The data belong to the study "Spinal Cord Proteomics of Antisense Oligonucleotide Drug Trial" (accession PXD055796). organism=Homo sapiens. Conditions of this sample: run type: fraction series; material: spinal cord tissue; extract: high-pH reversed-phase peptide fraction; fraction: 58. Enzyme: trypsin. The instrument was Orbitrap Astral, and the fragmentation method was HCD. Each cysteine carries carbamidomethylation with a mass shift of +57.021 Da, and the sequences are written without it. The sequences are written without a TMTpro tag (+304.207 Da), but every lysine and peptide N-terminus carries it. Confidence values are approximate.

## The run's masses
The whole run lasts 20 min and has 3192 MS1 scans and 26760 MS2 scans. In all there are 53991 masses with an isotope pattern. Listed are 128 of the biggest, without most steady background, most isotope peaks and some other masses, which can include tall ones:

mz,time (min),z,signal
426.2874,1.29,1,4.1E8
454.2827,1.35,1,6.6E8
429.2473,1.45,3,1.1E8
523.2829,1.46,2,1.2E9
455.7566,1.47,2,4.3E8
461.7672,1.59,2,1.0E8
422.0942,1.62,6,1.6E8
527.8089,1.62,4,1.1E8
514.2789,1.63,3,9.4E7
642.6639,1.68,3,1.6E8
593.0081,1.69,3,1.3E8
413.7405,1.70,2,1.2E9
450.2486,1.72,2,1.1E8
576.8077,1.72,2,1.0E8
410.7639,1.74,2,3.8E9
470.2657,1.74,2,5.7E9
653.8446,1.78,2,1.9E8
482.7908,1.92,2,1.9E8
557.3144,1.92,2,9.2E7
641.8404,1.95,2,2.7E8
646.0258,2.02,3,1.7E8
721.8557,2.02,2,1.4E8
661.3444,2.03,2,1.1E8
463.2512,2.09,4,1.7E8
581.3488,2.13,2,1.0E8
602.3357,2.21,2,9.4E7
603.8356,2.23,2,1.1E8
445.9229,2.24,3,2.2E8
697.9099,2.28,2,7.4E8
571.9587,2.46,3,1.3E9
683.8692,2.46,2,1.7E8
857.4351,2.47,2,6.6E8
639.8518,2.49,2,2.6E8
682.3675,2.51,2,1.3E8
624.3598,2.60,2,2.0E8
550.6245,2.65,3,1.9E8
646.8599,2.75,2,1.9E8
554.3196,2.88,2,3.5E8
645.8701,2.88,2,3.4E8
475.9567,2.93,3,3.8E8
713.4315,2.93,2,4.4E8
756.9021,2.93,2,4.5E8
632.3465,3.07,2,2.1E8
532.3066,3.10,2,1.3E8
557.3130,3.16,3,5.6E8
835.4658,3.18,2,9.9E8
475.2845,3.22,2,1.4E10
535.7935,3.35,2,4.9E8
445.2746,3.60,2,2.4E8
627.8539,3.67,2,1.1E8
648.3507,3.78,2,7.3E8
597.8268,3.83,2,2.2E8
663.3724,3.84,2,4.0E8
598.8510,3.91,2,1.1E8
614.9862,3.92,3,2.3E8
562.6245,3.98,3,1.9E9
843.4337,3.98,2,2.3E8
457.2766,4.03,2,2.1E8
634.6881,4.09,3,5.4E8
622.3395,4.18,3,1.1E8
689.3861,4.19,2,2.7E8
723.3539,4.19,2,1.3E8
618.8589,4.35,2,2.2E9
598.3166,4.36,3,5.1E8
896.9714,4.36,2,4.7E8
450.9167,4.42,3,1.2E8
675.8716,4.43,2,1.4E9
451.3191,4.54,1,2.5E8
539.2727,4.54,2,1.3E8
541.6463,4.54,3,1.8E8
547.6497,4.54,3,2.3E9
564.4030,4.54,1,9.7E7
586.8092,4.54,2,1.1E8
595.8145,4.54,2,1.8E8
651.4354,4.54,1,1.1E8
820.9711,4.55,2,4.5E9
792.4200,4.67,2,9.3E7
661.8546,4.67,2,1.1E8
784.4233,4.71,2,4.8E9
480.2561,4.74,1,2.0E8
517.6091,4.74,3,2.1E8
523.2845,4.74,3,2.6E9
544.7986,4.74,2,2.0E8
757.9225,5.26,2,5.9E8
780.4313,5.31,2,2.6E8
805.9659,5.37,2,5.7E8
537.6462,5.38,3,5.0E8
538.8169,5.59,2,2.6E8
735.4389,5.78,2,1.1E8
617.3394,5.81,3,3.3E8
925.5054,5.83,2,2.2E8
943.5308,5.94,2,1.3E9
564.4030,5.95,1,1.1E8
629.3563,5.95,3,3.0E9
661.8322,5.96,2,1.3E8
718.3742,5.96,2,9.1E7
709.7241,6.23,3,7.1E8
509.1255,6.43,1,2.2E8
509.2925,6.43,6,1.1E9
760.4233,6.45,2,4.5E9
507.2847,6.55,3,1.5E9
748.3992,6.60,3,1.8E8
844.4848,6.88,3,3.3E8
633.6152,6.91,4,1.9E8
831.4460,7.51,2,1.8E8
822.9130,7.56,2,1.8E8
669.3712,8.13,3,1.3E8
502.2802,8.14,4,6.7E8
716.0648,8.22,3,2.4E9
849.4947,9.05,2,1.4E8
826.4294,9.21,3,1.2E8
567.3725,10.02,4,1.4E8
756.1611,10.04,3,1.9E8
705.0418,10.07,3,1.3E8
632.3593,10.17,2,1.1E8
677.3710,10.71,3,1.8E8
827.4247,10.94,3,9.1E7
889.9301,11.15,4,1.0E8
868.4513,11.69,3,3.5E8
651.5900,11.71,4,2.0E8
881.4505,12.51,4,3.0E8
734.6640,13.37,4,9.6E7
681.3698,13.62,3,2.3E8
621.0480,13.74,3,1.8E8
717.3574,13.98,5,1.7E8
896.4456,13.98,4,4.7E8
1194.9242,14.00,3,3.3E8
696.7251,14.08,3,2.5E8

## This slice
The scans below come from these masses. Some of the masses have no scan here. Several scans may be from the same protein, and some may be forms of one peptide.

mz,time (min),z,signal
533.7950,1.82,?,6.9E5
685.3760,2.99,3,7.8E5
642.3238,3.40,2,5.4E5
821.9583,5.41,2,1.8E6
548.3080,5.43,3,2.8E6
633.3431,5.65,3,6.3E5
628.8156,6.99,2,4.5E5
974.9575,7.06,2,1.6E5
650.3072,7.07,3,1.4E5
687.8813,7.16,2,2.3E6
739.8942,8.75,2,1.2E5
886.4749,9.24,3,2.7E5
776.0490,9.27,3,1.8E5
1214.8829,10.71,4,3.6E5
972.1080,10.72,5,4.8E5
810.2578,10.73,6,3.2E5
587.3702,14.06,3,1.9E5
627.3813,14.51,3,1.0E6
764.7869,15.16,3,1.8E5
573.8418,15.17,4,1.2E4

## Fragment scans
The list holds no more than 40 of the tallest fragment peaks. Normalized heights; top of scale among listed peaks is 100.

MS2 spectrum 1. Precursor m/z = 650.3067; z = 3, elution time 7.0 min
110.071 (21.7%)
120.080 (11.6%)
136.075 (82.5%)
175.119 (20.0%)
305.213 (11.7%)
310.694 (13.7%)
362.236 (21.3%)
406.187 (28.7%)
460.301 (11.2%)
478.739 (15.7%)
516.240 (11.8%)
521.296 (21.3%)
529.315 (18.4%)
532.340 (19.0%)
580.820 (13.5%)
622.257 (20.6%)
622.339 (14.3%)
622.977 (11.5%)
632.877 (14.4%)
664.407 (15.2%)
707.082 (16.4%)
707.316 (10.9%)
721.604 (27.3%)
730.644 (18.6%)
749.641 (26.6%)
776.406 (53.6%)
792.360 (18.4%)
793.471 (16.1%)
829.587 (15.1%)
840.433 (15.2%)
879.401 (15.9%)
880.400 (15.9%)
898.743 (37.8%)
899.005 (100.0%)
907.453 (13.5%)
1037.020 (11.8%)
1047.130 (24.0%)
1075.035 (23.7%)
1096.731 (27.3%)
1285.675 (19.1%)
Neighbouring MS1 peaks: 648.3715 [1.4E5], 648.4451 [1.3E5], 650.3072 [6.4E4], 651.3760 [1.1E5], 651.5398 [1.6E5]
Fragment annotation: 175.119 (y1 +R) | 406.187 (y3 +CA) | 622.257 (y5 +TD) | 792.360 (y7 +GI) | 879.401 (y8 +S) | 362.236 (b1 +G) | 532.340 (b3 +LG) | 776.406 (b5 +ED) | 907.453 (b6 +M) | 136.075 (immonium Y) | 305.213 (intact tag) | 880.400 (y8 13C)
Possible sequences:
- GLGEDMYSGITDCAR: high

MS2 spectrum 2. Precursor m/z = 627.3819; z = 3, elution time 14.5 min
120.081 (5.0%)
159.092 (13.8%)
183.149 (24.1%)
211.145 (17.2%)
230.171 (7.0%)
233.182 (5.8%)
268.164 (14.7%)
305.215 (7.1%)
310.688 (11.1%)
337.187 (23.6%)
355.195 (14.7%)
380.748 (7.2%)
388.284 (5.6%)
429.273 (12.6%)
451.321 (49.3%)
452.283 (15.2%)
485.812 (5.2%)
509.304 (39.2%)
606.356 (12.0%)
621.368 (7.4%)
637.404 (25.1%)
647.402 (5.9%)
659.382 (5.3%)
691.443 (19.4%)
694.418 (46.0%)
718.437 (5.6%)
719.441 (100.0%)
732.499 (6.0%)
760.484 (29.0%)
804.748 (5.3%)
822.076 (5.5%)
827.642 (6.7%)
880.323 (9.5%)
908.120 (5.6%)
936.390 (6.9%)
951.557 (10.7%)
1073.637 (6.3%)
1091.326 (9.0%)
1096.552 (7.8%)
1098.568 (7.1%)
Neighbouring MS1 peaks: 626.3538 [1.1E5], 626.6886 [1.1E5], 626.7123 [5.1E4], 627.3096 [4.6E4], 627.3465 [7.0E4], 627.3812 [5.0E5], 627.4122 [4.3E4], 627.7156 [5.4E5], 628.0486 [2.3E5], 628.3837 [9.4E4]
Fragment annotation: 451.321 (y1 +K) | 637.404 (y2 +W) | 694.418 (y3 +G) | 951.557 (y6 +GSL) | 452.283 (b1 +F) | 509.304 (b2 +G) | 606.356 (b3 +P) | 719.441 (b4 +I) | 1073.637 (b8) | 310.688 (y2-NH3^2) | 691.443 (a4) | 183.149 (int(PI-CO)) | 211.145 (int(PI)) | 268.164 (int(GPI)) | 355.195 (int(PLGS)) | 120.081 (immonium F) | 159.092 (immonium W) | 305.215 (intact tag)
Possible sequences:
- FGPIPLGSLGWK: high

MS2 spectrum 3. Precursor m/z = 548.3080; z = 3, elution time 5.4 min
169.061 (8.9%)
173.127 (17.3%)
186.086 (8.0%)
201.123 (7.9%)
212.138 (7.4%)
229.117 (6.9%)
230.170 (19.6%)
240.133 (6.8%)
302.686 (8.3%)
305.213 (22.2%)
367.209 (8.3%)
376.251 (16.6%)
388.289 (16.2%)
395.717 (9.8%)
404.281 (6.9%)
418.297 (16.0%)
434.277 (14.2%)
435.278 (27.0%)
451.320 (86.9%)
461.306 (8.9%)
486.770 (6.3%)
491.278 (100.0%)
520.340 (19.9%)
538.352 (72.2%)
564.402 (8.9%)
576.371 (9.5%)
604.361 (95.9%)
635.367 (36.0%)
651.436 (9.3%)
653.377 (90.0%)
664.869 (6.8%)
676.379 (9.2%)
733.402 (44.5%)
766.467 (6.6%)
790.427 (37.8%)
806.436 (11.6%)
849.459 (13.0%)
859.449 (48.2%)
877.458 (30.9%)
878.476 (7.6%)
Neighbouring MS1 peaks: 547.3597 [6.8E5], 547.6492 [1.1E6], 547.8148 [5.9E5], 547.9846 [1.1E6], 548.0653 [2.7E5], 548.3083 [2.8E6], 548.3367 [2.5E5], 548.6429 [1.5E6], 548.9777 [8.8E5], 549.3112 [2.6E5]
Fragment annotation: 451.320 (y1 +K) | 538.352 (y2 +S) | 653.377 (y3 +D) | 766.467 (y4 +L) | 376.251 (b1 +A) | 491.278 (b2 +D) | 604.361 (b3 +L) | 733.402 (b4 +E) | 790.427 (b5 +G) | 877.458 (b6 +S) | 520.340 (y2-H2O) | 635.367 (y3-H2O) | 859.449 (b6-H2O) | 576.371 (a3) | 849.459 (a6) | 173.127 (int(SL-CO)) | 201.123 (int(SL)) | 229.117 (int(DL)) | 305.213 (intact tag)
Possible sequences:
- ADLEGSLDSK: high

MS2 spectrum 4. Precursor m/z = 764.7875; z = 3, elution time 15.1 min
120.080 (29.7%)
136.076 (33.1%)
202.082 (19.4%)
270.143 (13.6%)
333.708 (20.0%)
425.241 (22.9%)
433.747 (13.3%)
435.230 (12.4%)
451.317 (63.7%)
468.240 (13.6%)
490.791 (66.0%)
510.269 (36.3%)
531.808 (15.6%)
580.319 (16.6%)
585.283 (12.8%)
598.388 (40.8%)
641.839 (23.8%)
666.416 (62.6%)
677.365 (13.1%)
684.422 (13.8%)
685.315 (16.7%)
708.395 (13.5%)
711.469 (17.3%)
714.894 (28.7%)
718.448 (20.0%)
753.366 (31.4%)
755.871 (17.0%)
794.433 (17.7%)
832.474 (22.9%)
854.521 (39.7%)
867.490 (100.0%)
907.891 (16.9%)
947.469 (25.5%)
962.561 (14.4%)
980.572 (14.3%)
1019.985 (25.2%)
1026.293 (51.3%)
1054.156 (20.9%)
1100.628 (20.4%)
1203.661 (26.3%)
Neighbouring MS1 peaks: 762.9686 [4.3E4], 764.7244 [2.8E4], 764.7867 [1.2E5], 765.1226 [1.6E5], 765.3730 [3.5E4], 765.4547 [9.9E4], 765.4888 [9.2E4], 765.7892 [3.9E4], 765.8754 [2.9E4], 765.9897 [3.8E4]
Fragment annotation: 451.317 (y1 +K) | 598.388 (y2 +F) | 711.469 (y3 +L) | 1100.628 (y8) | 666.416 (b3 +TLF) | 867.490 (b5 +SN) | 980.572 (b6 +I) | 962.561 (b6-H2O) | 202.082 (int(SGG)) | 120.080 (immonium F)
Possible sequences:
- TLFSNIVLSGGSTLFK: fairly high

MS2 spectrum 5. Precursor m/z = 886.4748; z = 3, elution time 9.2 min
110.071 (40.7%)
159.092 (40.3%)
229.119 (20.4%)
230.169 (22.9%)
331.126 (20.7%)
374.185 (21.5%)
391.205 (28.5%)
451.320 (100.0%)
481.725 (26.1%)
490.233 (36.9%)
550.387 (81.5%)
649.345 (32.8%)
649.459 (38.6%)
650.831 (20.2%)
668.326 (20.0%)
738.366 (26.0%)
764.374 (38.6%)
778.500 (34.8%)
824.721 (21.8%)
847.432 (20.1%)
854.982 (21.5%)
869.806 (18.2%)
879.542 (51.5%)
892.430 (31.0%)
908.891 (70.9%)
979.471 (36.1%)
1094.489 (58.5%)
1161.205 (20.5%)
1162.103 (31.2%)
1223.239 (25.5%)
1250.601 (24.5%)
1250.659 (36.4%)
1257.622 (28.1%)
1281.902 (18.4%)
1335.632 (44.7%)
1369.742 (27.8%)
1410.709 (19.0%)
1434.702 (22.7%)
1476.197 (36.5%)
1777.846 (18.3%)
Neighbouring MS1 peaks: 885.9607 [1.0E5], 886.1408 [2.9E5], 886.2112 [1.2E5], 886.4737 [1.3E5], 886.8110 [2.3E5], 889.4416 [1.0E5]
Fragment annotation: 451.320 (y1 +K) | 550.387 (y2 +V) | 649.459 (y3 +V) | 778.500 (y4 +E) | 879.542 (y5 +T) | 649.345 (b3 +TNE) | 764.374 (b4 +D) | 892.430 (b5 +Q) | 979.471 (b6 +S) | 1094.489 (b7 +D) | 1335.632 (b9 +QL) | 1434.702 (b10 +V) | 229.119 (int(EV)) | 331.126 (int(DQS)) | 159.092 (immonium W)
Possible sequences:
- TNEDQSDQLVWRTEVVK as its M+2 isotope: fairly high

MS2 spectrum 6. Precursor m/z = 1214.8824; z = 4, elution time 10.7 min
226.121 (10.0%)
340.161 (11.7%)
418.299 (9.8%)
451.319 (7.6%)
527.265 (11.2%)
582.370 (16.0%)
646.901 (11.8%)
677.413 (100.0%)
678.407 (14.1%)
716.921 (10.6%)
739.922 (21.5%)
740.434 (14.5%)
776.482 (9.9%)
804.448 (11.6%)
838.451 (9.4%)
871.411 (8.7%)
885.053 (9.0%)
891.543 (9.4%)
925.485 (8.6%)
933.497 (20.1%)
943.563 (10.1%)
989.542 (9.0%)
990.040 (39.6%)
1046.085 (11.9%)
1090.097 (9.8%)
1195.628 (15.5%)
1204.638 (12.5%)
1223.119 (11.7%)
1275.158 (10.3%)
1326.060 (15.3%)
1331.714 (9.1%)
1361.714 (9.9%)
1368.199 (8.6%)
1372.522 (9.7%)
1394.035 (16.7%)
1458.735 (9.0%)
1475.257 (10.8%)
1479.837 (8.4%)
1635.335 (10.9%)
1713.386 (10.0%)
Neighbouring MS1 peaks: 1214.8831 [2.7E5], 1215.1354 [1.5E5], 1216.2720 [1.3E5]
Fragment annotation: 451.319 (y1 +K) | 677.413 (y3 +PE) | 776.482 (y4 +V) | 582.370 (b5^2) | 646.901 (b6^2 +E) | 739.922 (b8^2 +DA) | 804.448 (b9^2 +E) | 989.542 (b12^2 +QEL) | 1046.085 (b13^2 +L) | 1204.638 (b16^2 +SDD) | 1195.628 (b16-H2O^2) | 1275.158 (b18-NH3^2) | 1368.199 (b20-NH3^2) | 1475.257 (b22-H2O^2) | 226.121 (int(PQ)) | 340.161 (int(PQN)) | 990.040 (b12^2 13C)
Possible sequences:
- KQQGLEDAEQELLSDDASSVSQIQSQTQSPQNVPEK as its M+2 isotope: medium
- KQQGLEDAEQELLSDDASSVSQIQSQTQSPQN(deam)VPEK as its M+1 isotope: very low
Deamidation and a 13C precursor both add about 1 Da.

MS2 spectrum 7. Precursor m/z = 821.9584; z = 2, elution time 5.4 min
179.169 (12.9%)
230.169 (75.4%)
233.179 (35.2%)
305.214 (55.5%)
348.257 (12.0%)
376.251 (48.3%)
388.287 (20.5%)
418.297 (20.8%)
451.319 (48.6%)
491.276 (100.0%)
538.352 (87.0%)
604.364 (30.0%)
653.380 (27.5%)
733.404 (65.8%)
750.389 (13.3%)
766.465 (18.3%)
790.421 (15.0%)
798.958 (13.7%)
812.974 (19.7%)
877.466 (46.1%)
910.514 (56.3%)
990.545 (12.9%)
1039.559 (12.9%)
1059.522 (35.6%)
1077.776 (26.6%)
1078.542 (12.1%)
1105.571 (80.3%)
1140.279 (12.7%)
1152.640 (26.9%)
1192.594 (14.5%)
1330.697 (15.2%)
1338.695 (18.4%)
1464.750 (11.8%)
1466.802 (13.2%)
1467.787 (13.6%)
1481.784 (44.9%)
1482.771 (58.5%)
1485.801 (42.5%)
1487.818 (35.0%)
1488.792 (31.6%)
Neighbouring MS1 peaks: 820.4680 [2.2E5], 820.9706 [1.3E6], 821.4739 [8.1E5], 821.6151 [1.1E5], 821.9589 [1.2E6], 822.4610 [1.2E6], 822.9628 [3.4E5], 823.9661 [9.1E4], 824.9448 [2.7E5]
Same neutral mass as scan 3, at another charge and at about the same time. Recurring here: that scan's b3, b4, b5, b6, y1, y2, y3 and y4.
Fragment annotation: 451.319 (y1 +K) | 538.352 (y2 +S) | 653.380 (y3 +D) | 766.465 (y4 +L) | 910.514 (y6 +GS) | 1039.559 (y7 +E) | 1152.640 (y8 +L) | 376.251 (b1 +A) | 491.276 (b2 +D) | 604.364 (b3 +L) | 733.404 (b4 +E) | 790.421 (b5 +G) | 877.466 (b6 +S) | 990.545 (b7 +L) | 1105.571 (b8 +D) | 1192.594 (b9 +S) | 348.257 (a1) | 305.214 (intact tag)
Possible sequences:
- ADLEGSLDSK: high

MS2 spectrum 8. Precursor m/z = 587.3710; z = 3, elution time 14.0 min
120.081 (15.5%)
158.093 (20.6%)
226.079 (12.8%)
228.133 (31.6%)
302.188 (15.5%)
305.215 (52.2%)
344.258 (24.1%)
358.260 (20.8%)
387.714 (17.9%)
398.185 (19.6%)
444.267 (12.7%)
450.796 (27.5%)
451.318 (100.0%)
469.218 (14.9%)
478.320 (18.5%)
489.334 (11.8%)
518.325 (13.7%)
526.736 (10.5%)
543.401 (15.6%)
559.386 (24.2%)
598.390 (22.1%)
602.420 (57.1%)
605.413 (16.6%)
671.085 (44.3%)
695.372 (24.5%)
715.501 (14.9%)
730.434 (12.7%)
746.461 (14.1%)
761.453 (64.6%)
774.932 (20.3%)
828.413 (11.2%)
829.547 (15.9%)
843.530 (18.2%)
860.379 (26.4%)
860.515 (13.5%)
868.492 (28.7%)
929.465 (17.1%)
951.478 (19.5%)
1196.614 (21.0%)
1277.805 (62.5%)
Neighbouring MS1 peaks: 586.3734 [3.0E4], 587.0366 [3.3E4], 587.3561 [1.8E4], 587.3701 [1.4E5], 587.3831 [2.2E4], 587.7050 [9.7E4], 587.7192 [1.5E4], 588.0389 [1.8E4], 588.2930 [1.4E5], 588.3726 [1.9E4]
Fragment annotation: 451.318 (y1 +K) | 598.390 (y2 +F) | 761.453 (y3 +Y) | 860.515 (y4 +V) | 489.334 (b2 +LA) | 602.420 (b3 +L) | 715.501 (b4 +I) | 829.547 (b5 +N) | 120.081 (immonium F) | 305.215 (intact tag)
Possible sequences:
- LALINAVYFK: high

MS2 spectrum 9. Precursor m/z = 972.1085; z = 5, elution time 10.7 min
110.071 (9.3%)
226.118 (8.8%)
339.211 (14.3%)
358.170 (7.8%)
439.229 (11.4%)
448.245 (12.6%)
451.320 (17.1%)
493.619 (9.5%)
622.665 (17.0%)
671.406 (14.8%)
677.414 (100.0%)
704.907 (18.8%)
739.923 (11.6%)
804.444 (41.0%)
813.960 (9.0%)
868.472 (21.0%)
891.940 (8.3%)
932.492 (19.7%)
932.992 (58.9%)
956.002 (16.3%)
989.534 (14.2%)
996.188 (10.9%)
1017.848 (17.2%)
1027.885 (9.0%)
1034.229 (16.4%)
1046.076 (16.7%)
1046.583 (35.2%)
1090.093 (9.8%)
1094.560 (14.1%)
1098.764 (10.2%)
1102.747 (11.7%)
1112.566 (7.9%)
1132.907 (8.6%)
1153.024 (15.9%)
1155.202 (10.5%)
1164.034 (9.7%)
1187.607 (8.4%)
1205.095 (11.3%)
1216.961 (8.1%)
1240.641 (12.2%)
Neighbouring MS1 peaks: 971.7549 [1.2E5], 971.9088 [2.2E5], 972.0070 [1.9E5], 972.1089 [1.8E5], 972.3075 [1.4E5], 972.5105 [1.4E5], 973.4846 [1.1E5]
Fragment annotation: 451.320 (y1 +K) | 677.414 (y3 +PE) | 339.211 (y3^2) | 739.923 (b8^2) | 804.444 (b9^2 +E) | 868.472 (b10^2 +Q) | 932.992 (b11^2 +E) | 989.534 (b12^2 +L) | 1046.076 (b13^2 +L) | 226.118 (int(PQ)) | 358.170 (int(QTQ)) | 439.229 (int(PQNV)) | 1046.583 (b13^2 13C)
Possible sequences:
- KQQGLEDAEQELLSDDASSVSQIQSQTQSPQNVPEK as its M+2 isotope: low

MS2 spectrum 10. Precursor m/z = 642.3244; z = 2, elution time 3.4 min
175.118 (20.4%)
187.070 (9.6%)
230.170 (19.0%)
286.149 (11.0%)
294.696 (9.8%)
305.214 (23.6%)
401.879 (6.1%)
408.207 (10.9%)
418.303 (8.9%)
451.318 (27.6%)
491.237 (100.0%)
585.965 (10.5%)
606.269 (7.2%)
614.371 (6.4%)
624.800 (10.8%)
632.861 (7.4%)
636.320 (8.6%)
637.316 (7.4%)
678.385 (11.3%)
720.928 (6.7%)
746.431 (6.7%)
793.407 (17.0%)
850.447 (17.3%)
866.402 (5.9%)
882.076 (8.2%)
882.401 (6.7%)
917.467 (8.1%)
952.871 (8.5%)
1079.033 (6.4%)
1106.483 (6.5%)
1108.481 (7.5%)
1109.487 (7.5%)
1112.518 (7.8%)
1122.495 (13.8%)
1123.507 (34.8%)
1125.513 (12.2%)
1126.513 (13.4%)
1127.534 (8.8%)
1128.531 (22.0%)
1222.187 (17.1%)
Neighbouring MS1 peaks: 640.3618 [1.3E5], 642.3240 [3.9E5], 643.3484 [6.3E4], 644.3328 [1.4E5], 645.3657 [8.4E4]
Fragment annotation: 175.118 (y1 +R) | 491.237 (y4 +GMQ) | 606.269 (y5 +D) | 418.303 (b1 +L) | 678.385 (b3 +ME) | 793.407 (b4 +D) | 286.149 (y2-NH3) | 305.214 (intact tag)
Possible sequences:
- LMEDGMQR: fairly high

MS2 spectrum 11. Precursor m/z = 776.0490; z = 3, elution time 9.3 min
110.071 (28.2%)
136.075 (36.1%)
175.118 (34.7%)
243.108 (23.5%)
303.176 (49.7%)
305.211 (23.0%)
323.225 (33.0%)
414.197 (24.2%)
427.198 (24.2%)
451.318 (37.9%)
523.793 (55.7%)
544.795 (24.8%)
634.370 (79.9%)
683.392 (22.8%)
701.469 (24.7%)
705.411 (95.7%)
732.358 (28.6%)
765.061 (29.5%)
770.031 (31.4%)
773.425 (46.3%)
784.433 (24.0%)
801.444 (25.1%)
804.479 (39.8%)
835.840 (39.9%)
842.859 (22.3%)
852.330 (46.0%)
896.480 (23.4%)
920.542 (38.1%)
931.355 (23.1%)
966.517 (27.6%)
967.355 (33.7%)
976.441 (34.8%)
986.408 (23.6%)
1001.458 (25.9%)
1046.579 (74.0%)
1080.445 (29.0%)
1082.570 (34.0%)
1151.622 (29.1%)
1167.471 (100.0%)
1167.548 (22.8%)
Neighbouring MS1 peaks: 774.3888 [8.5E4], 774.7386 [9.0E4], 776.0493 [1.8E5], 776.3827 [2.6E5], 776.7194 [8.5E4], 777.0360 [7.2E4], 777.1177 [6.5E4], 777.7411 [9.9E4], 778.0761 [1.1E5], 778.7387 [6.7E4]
Fragment annotation: 175.118 (y1 +R) | 303.176 (y2 +Q) | 852.330 (y6) | 967.355 (y7 +D) | 1080.445 (y8 +L) | 1167.471 (y9 +S) | 634.370 (b3 +ISE) | 705.411 (b4 +A) | 804.479 (b5 +V) | 1046.579 (b7 +NQ) | 770.031 (p-H2O^3) | 243.108 (int(NQ)) | 414.197 (int(EAVN)) | 305.211 (intact tag)
Possible sequences:
- ISEAVNQISLDECMEQR: high

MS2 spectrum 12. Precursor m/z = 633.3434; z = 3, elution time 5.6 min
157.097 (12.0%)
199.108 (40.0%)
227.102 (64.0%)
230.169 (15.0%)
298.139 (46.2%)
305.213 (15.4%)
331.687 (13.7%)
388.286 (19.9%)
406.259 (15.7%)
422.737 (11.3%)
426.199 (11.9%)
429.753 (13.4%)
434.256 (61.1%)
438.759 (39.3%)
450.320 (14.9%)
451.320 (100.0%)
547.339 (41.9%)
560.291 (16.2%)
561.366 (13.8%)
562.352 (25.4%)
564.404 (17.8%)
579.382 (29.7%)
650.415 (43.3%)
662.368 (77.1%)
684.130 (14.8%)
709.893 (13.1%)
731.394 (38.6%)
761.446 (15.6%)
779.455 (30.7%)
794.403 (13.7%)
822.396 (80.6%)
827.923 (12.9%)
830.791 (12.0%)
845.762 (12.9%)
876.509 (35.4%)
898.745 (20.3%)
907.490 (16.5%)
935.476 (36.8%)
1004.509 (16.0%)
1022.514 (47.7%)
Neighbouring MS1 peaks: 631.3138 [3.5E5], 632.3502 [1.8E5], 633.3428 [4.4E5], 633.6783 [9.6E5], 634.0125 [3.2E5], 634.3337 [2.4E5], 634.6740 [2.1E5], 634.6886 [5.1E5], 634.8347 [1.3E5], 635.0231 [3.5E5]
Fragment annotation: 451.320 (y1 +K) | 579.382 (y2 +Q) | 650.415 (y3 +A) | 779.455 (y4 +E) | 876.509 (y5 +P) | 438.759 (y5^2) | 434.256 (b1 +E) | 547.339 (b2 +I) | 662.368 (b3 +D) | 822.396 (b4 +C) | 935.476 (b5 +L) | 1022.514 (b6 +S) | 561.366 (y2-H2O) | 562.352 (y2-NH3) | 761.446 (y4-H2O) | 429.753 (y5-H2O^2) | 1004.509 (b6-H2O) | 406.259 (a1) | 794.403 (a4) | 907.490 (a5) | 199.108 (int(PE-CO)) | 227.102 (int(PE)) | 298.139 (int(PEA)) | 426.199 (int(PEAQ)) | 305.213 (intact tag)
Possible sequences:
- EIDCLSPEAQK: high

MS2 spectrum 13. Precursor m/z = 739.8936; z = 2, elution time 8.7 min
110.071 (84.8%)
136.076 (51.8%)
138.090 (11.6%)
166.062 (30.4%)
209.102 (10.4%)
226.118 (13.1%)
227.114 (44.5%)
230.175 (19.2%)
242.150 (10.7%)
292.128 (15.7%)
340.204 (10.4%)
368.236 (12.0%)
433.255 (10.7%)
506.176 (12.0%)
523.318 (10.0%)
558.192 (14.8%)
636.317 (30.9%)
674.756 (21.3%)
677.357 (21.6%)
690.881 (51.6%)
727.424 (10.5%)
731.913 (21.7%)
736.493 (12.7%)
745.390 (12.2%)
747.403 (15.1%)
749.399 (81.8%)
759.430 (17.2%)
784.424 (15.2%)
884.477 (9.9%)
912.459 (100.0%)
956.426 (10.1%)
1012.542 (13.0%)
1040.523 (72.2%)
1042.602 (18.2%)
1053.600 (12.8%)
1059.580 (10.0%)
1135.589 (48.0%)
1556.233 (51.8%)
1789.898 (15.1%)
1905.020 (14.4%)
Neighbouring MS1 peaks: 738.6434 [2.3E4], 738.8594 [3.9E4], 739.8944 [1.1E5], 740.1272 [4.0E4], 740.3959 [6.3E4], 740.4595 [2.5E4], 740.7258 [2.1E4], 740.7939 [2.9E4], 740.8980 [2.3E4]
Fragment annotation: 227.114 (y2 +HA) | 636.317 (b3 +DSE) | 749.399 (b4 +L) | 912.459 (b5 +Y) | 1040.523 (b6 +Q) | 209.102 (y2-H2O) | 292.128 (int(YQ)) | 110.071 (immonium H) | 136.076 (immonium Y)
Possible sequences:
- DSELYQVLHA: high

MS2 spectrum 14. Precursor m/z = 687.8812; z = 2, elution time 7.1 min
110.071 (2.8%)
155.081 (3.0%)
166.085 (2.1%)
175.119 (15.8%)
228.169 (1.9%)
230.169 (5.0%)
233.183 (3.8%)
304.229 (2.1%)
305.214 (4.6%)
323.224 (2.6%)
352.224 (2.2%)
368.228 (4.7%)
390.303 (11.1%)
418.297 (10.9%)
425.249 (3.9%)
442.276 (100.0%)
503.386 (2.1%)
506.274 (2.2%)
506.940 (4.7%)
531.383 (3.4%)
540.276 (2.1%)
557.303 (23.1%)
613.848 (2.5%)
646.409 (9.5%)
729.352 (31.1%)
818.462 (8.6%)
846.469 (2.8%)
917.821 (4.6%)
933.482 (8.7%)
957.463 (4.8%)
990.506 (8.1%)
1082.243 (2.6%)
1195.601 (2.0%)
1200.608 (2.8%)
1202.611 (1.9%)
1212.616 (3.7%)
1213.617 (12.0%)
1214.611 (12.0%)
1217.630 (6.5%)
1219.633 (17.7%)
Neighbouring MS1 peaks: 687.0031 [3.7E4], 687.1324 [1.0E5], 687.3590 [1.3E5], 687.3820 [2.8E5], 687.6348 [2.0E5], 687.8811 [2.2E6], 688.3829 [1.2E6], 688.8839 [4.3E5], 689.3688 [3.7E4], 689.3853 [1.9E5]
Fragment annotation: 175.119 (y1 +R) | 442.276 (y4 +GPL) | 557.303 (y5 +D) | 729.352 (y7 +GD) | 957.463 (y9 +LD) | 418.297 (b1 +L) | 531.383 (b2 +L) | 646.409 (b3 +D) | 818.462 (b5 +GD) | 933.482 (b6 +D) | 990.506 (b7 +G) | 368.228 (y3-NH3) | 425.249 (y4-NH3) | 540.276 (y5-NH3) | 390.303 (a1) | 503.386 (a2) | 155.081 (int(GP)) | 305.214 (intact tag)
Possible sequences:
- LLDGDDGPLR: high

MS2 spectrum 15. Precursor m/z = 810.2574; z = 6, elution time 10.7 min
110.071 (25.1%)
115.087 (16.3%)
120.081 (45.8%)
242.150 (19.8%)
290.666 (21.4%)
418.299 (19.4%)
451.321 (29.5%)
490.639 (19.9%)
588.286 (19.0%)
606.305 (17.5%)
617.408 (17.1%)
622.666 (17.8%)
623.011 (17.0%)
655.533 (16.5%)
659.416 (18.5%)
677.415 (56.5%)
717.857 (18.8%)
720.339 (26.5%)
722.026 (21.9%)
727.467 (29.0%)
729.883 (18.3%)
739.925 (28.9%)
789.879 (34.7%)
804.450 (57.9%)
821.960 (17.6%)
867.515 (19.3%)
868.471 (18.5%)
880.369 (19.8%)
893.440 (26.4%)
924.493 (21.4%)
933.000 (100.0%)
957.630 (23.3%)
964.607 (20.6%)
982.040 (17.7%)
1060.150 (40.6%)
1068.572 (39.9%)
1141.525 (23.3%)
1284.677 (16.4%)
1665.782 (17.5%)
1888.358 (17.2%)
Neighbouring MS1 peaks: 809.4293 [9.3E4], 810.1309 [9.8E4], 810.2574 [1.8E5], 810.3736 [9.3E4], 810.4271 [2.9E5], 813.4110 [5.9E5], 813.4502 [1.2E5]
Fragment annotation: 451.321 (y1 +K) | 677.415 (y3 +PE) | 739.925 (b8^2) | 804.450 (b9^2 +E) | 868.471 (b10^2 +Q) | 933.000 (b11^2 +E) | 924.493 (b11-NH3^2)
Possible sequences:
- KQQGLEDAEQELLSDDASSVSQIQSQTQSPQNVPEK as its M+2 isotope: low

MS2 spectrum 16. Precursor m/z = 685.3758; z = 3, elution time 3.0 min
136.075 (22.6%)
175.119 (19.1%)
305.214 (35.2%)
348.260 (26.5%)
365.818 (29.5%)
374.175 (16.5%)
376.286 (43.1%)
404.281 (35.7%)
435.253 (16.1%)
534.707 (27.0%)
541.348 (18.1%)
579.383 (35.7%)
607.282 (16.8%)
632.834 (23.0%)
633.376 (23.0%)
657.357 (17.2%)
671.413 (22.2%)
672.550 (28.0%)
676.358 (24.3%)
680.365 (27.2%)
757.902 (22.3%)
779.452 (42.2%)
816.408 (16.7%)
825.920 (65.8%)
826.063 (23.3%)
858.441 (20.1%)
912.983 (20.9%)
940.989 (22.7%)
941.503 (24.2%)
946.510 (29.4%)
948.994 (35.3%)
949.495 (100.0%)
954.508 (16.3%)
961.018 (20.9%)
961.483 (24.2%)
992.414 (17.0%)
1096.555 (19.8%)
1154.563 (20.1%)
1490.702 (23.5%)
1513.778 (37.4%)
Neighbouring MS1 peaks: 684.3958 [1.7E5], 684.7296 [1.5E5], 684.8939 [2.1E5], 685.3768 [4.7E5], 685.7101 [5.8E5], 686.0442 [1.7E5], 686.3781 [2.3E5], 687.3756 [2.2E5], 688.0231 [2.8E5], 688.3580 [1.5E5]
Fragment annotation: no assignments
Possible sequences: unidentified

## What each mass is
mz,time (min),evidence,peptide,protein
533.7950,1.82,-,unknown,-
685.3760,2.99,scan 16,unknown,-
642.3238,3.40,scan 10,LMEDGMQR,SLC25A18
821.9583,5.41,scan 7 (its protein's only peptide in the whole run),ADLEGSLDSK,LARS2 (rests on one peptide)
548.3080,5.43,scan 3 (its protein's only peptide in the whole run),ADLEGSLDSK,LARS2 (rests on one peptide)
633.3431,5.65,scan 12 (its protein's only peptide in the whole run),EIDCLSPEAQK,LRRFIP1 (rests on one peptide)
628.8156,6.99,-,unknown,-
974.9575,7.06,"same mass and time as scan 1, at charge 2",GLGEDMYSGITDCAR,SLC25A18
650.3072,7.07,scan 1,GLGEDMYSGITDCAR,SLC25A18
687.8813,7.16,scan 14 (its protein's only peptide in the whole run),LLDGDDGPLR,CPNE6 (rests on one peptide)
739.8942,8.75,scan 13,DSELYQVLHA,DPYSL5
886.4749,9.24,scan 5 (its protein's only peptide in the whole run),TNEDQSDQLVWRTEVVK as its M+2 isotope,CPNE6 (rests on one peptide)
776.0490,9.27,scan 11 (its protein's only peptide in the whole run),ISEAVNQISLDECMEQR,DHX57 (rests on one peptide)
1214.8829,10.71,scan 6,KQQGLEDAEQELLSDDASSVSQIQSQTQSPQNVPEK as its M+2 isotope (uncertain),"ADD3, if the peptide is right"
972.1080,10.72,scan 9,KQQGLEDAEQELLSDDASSVSQIQSQTQSPQNVPEK as its M+2 isotope (uncertain),"ADD3, if the peptide is right"
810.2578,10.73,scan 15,KQQGLEDAEQELLSDDASSVSQIQSQTQSPQNVPEK as its M+2 isotope (uncertain),"ADD3, if the peptide is right"
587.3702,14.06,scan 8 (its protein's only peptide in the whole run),LALINAVYFK,SERPINI1 (rests on one peptide)
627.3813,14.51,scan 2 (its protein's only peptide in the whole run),FGPIPLGSLGWK,NDUFA9 (rests on one peptide)
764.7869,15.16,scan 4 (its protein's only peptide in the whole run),TLFSNIVLSGGSTLFK,ACTR1A (rests on one peptide)
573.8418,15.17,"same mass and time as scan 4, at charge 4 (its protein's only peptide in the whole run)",TLFSNIVLSGGSTLFK,ACTR1A (rests on one peptide)

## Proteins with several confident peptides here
- Scans 1 and 10: 2 peptides of Mitochondrial glutamate carrier 2 (SLC25A18, Q9H1K4). These scans cover residues 93-100 and 255-269 of its 315 residues.
- Scans 5 and 14: 2 peptides of Copine-6 (CPNE6, O95741). These scans cover residues 181-197 and 481-490 of its 557 residues.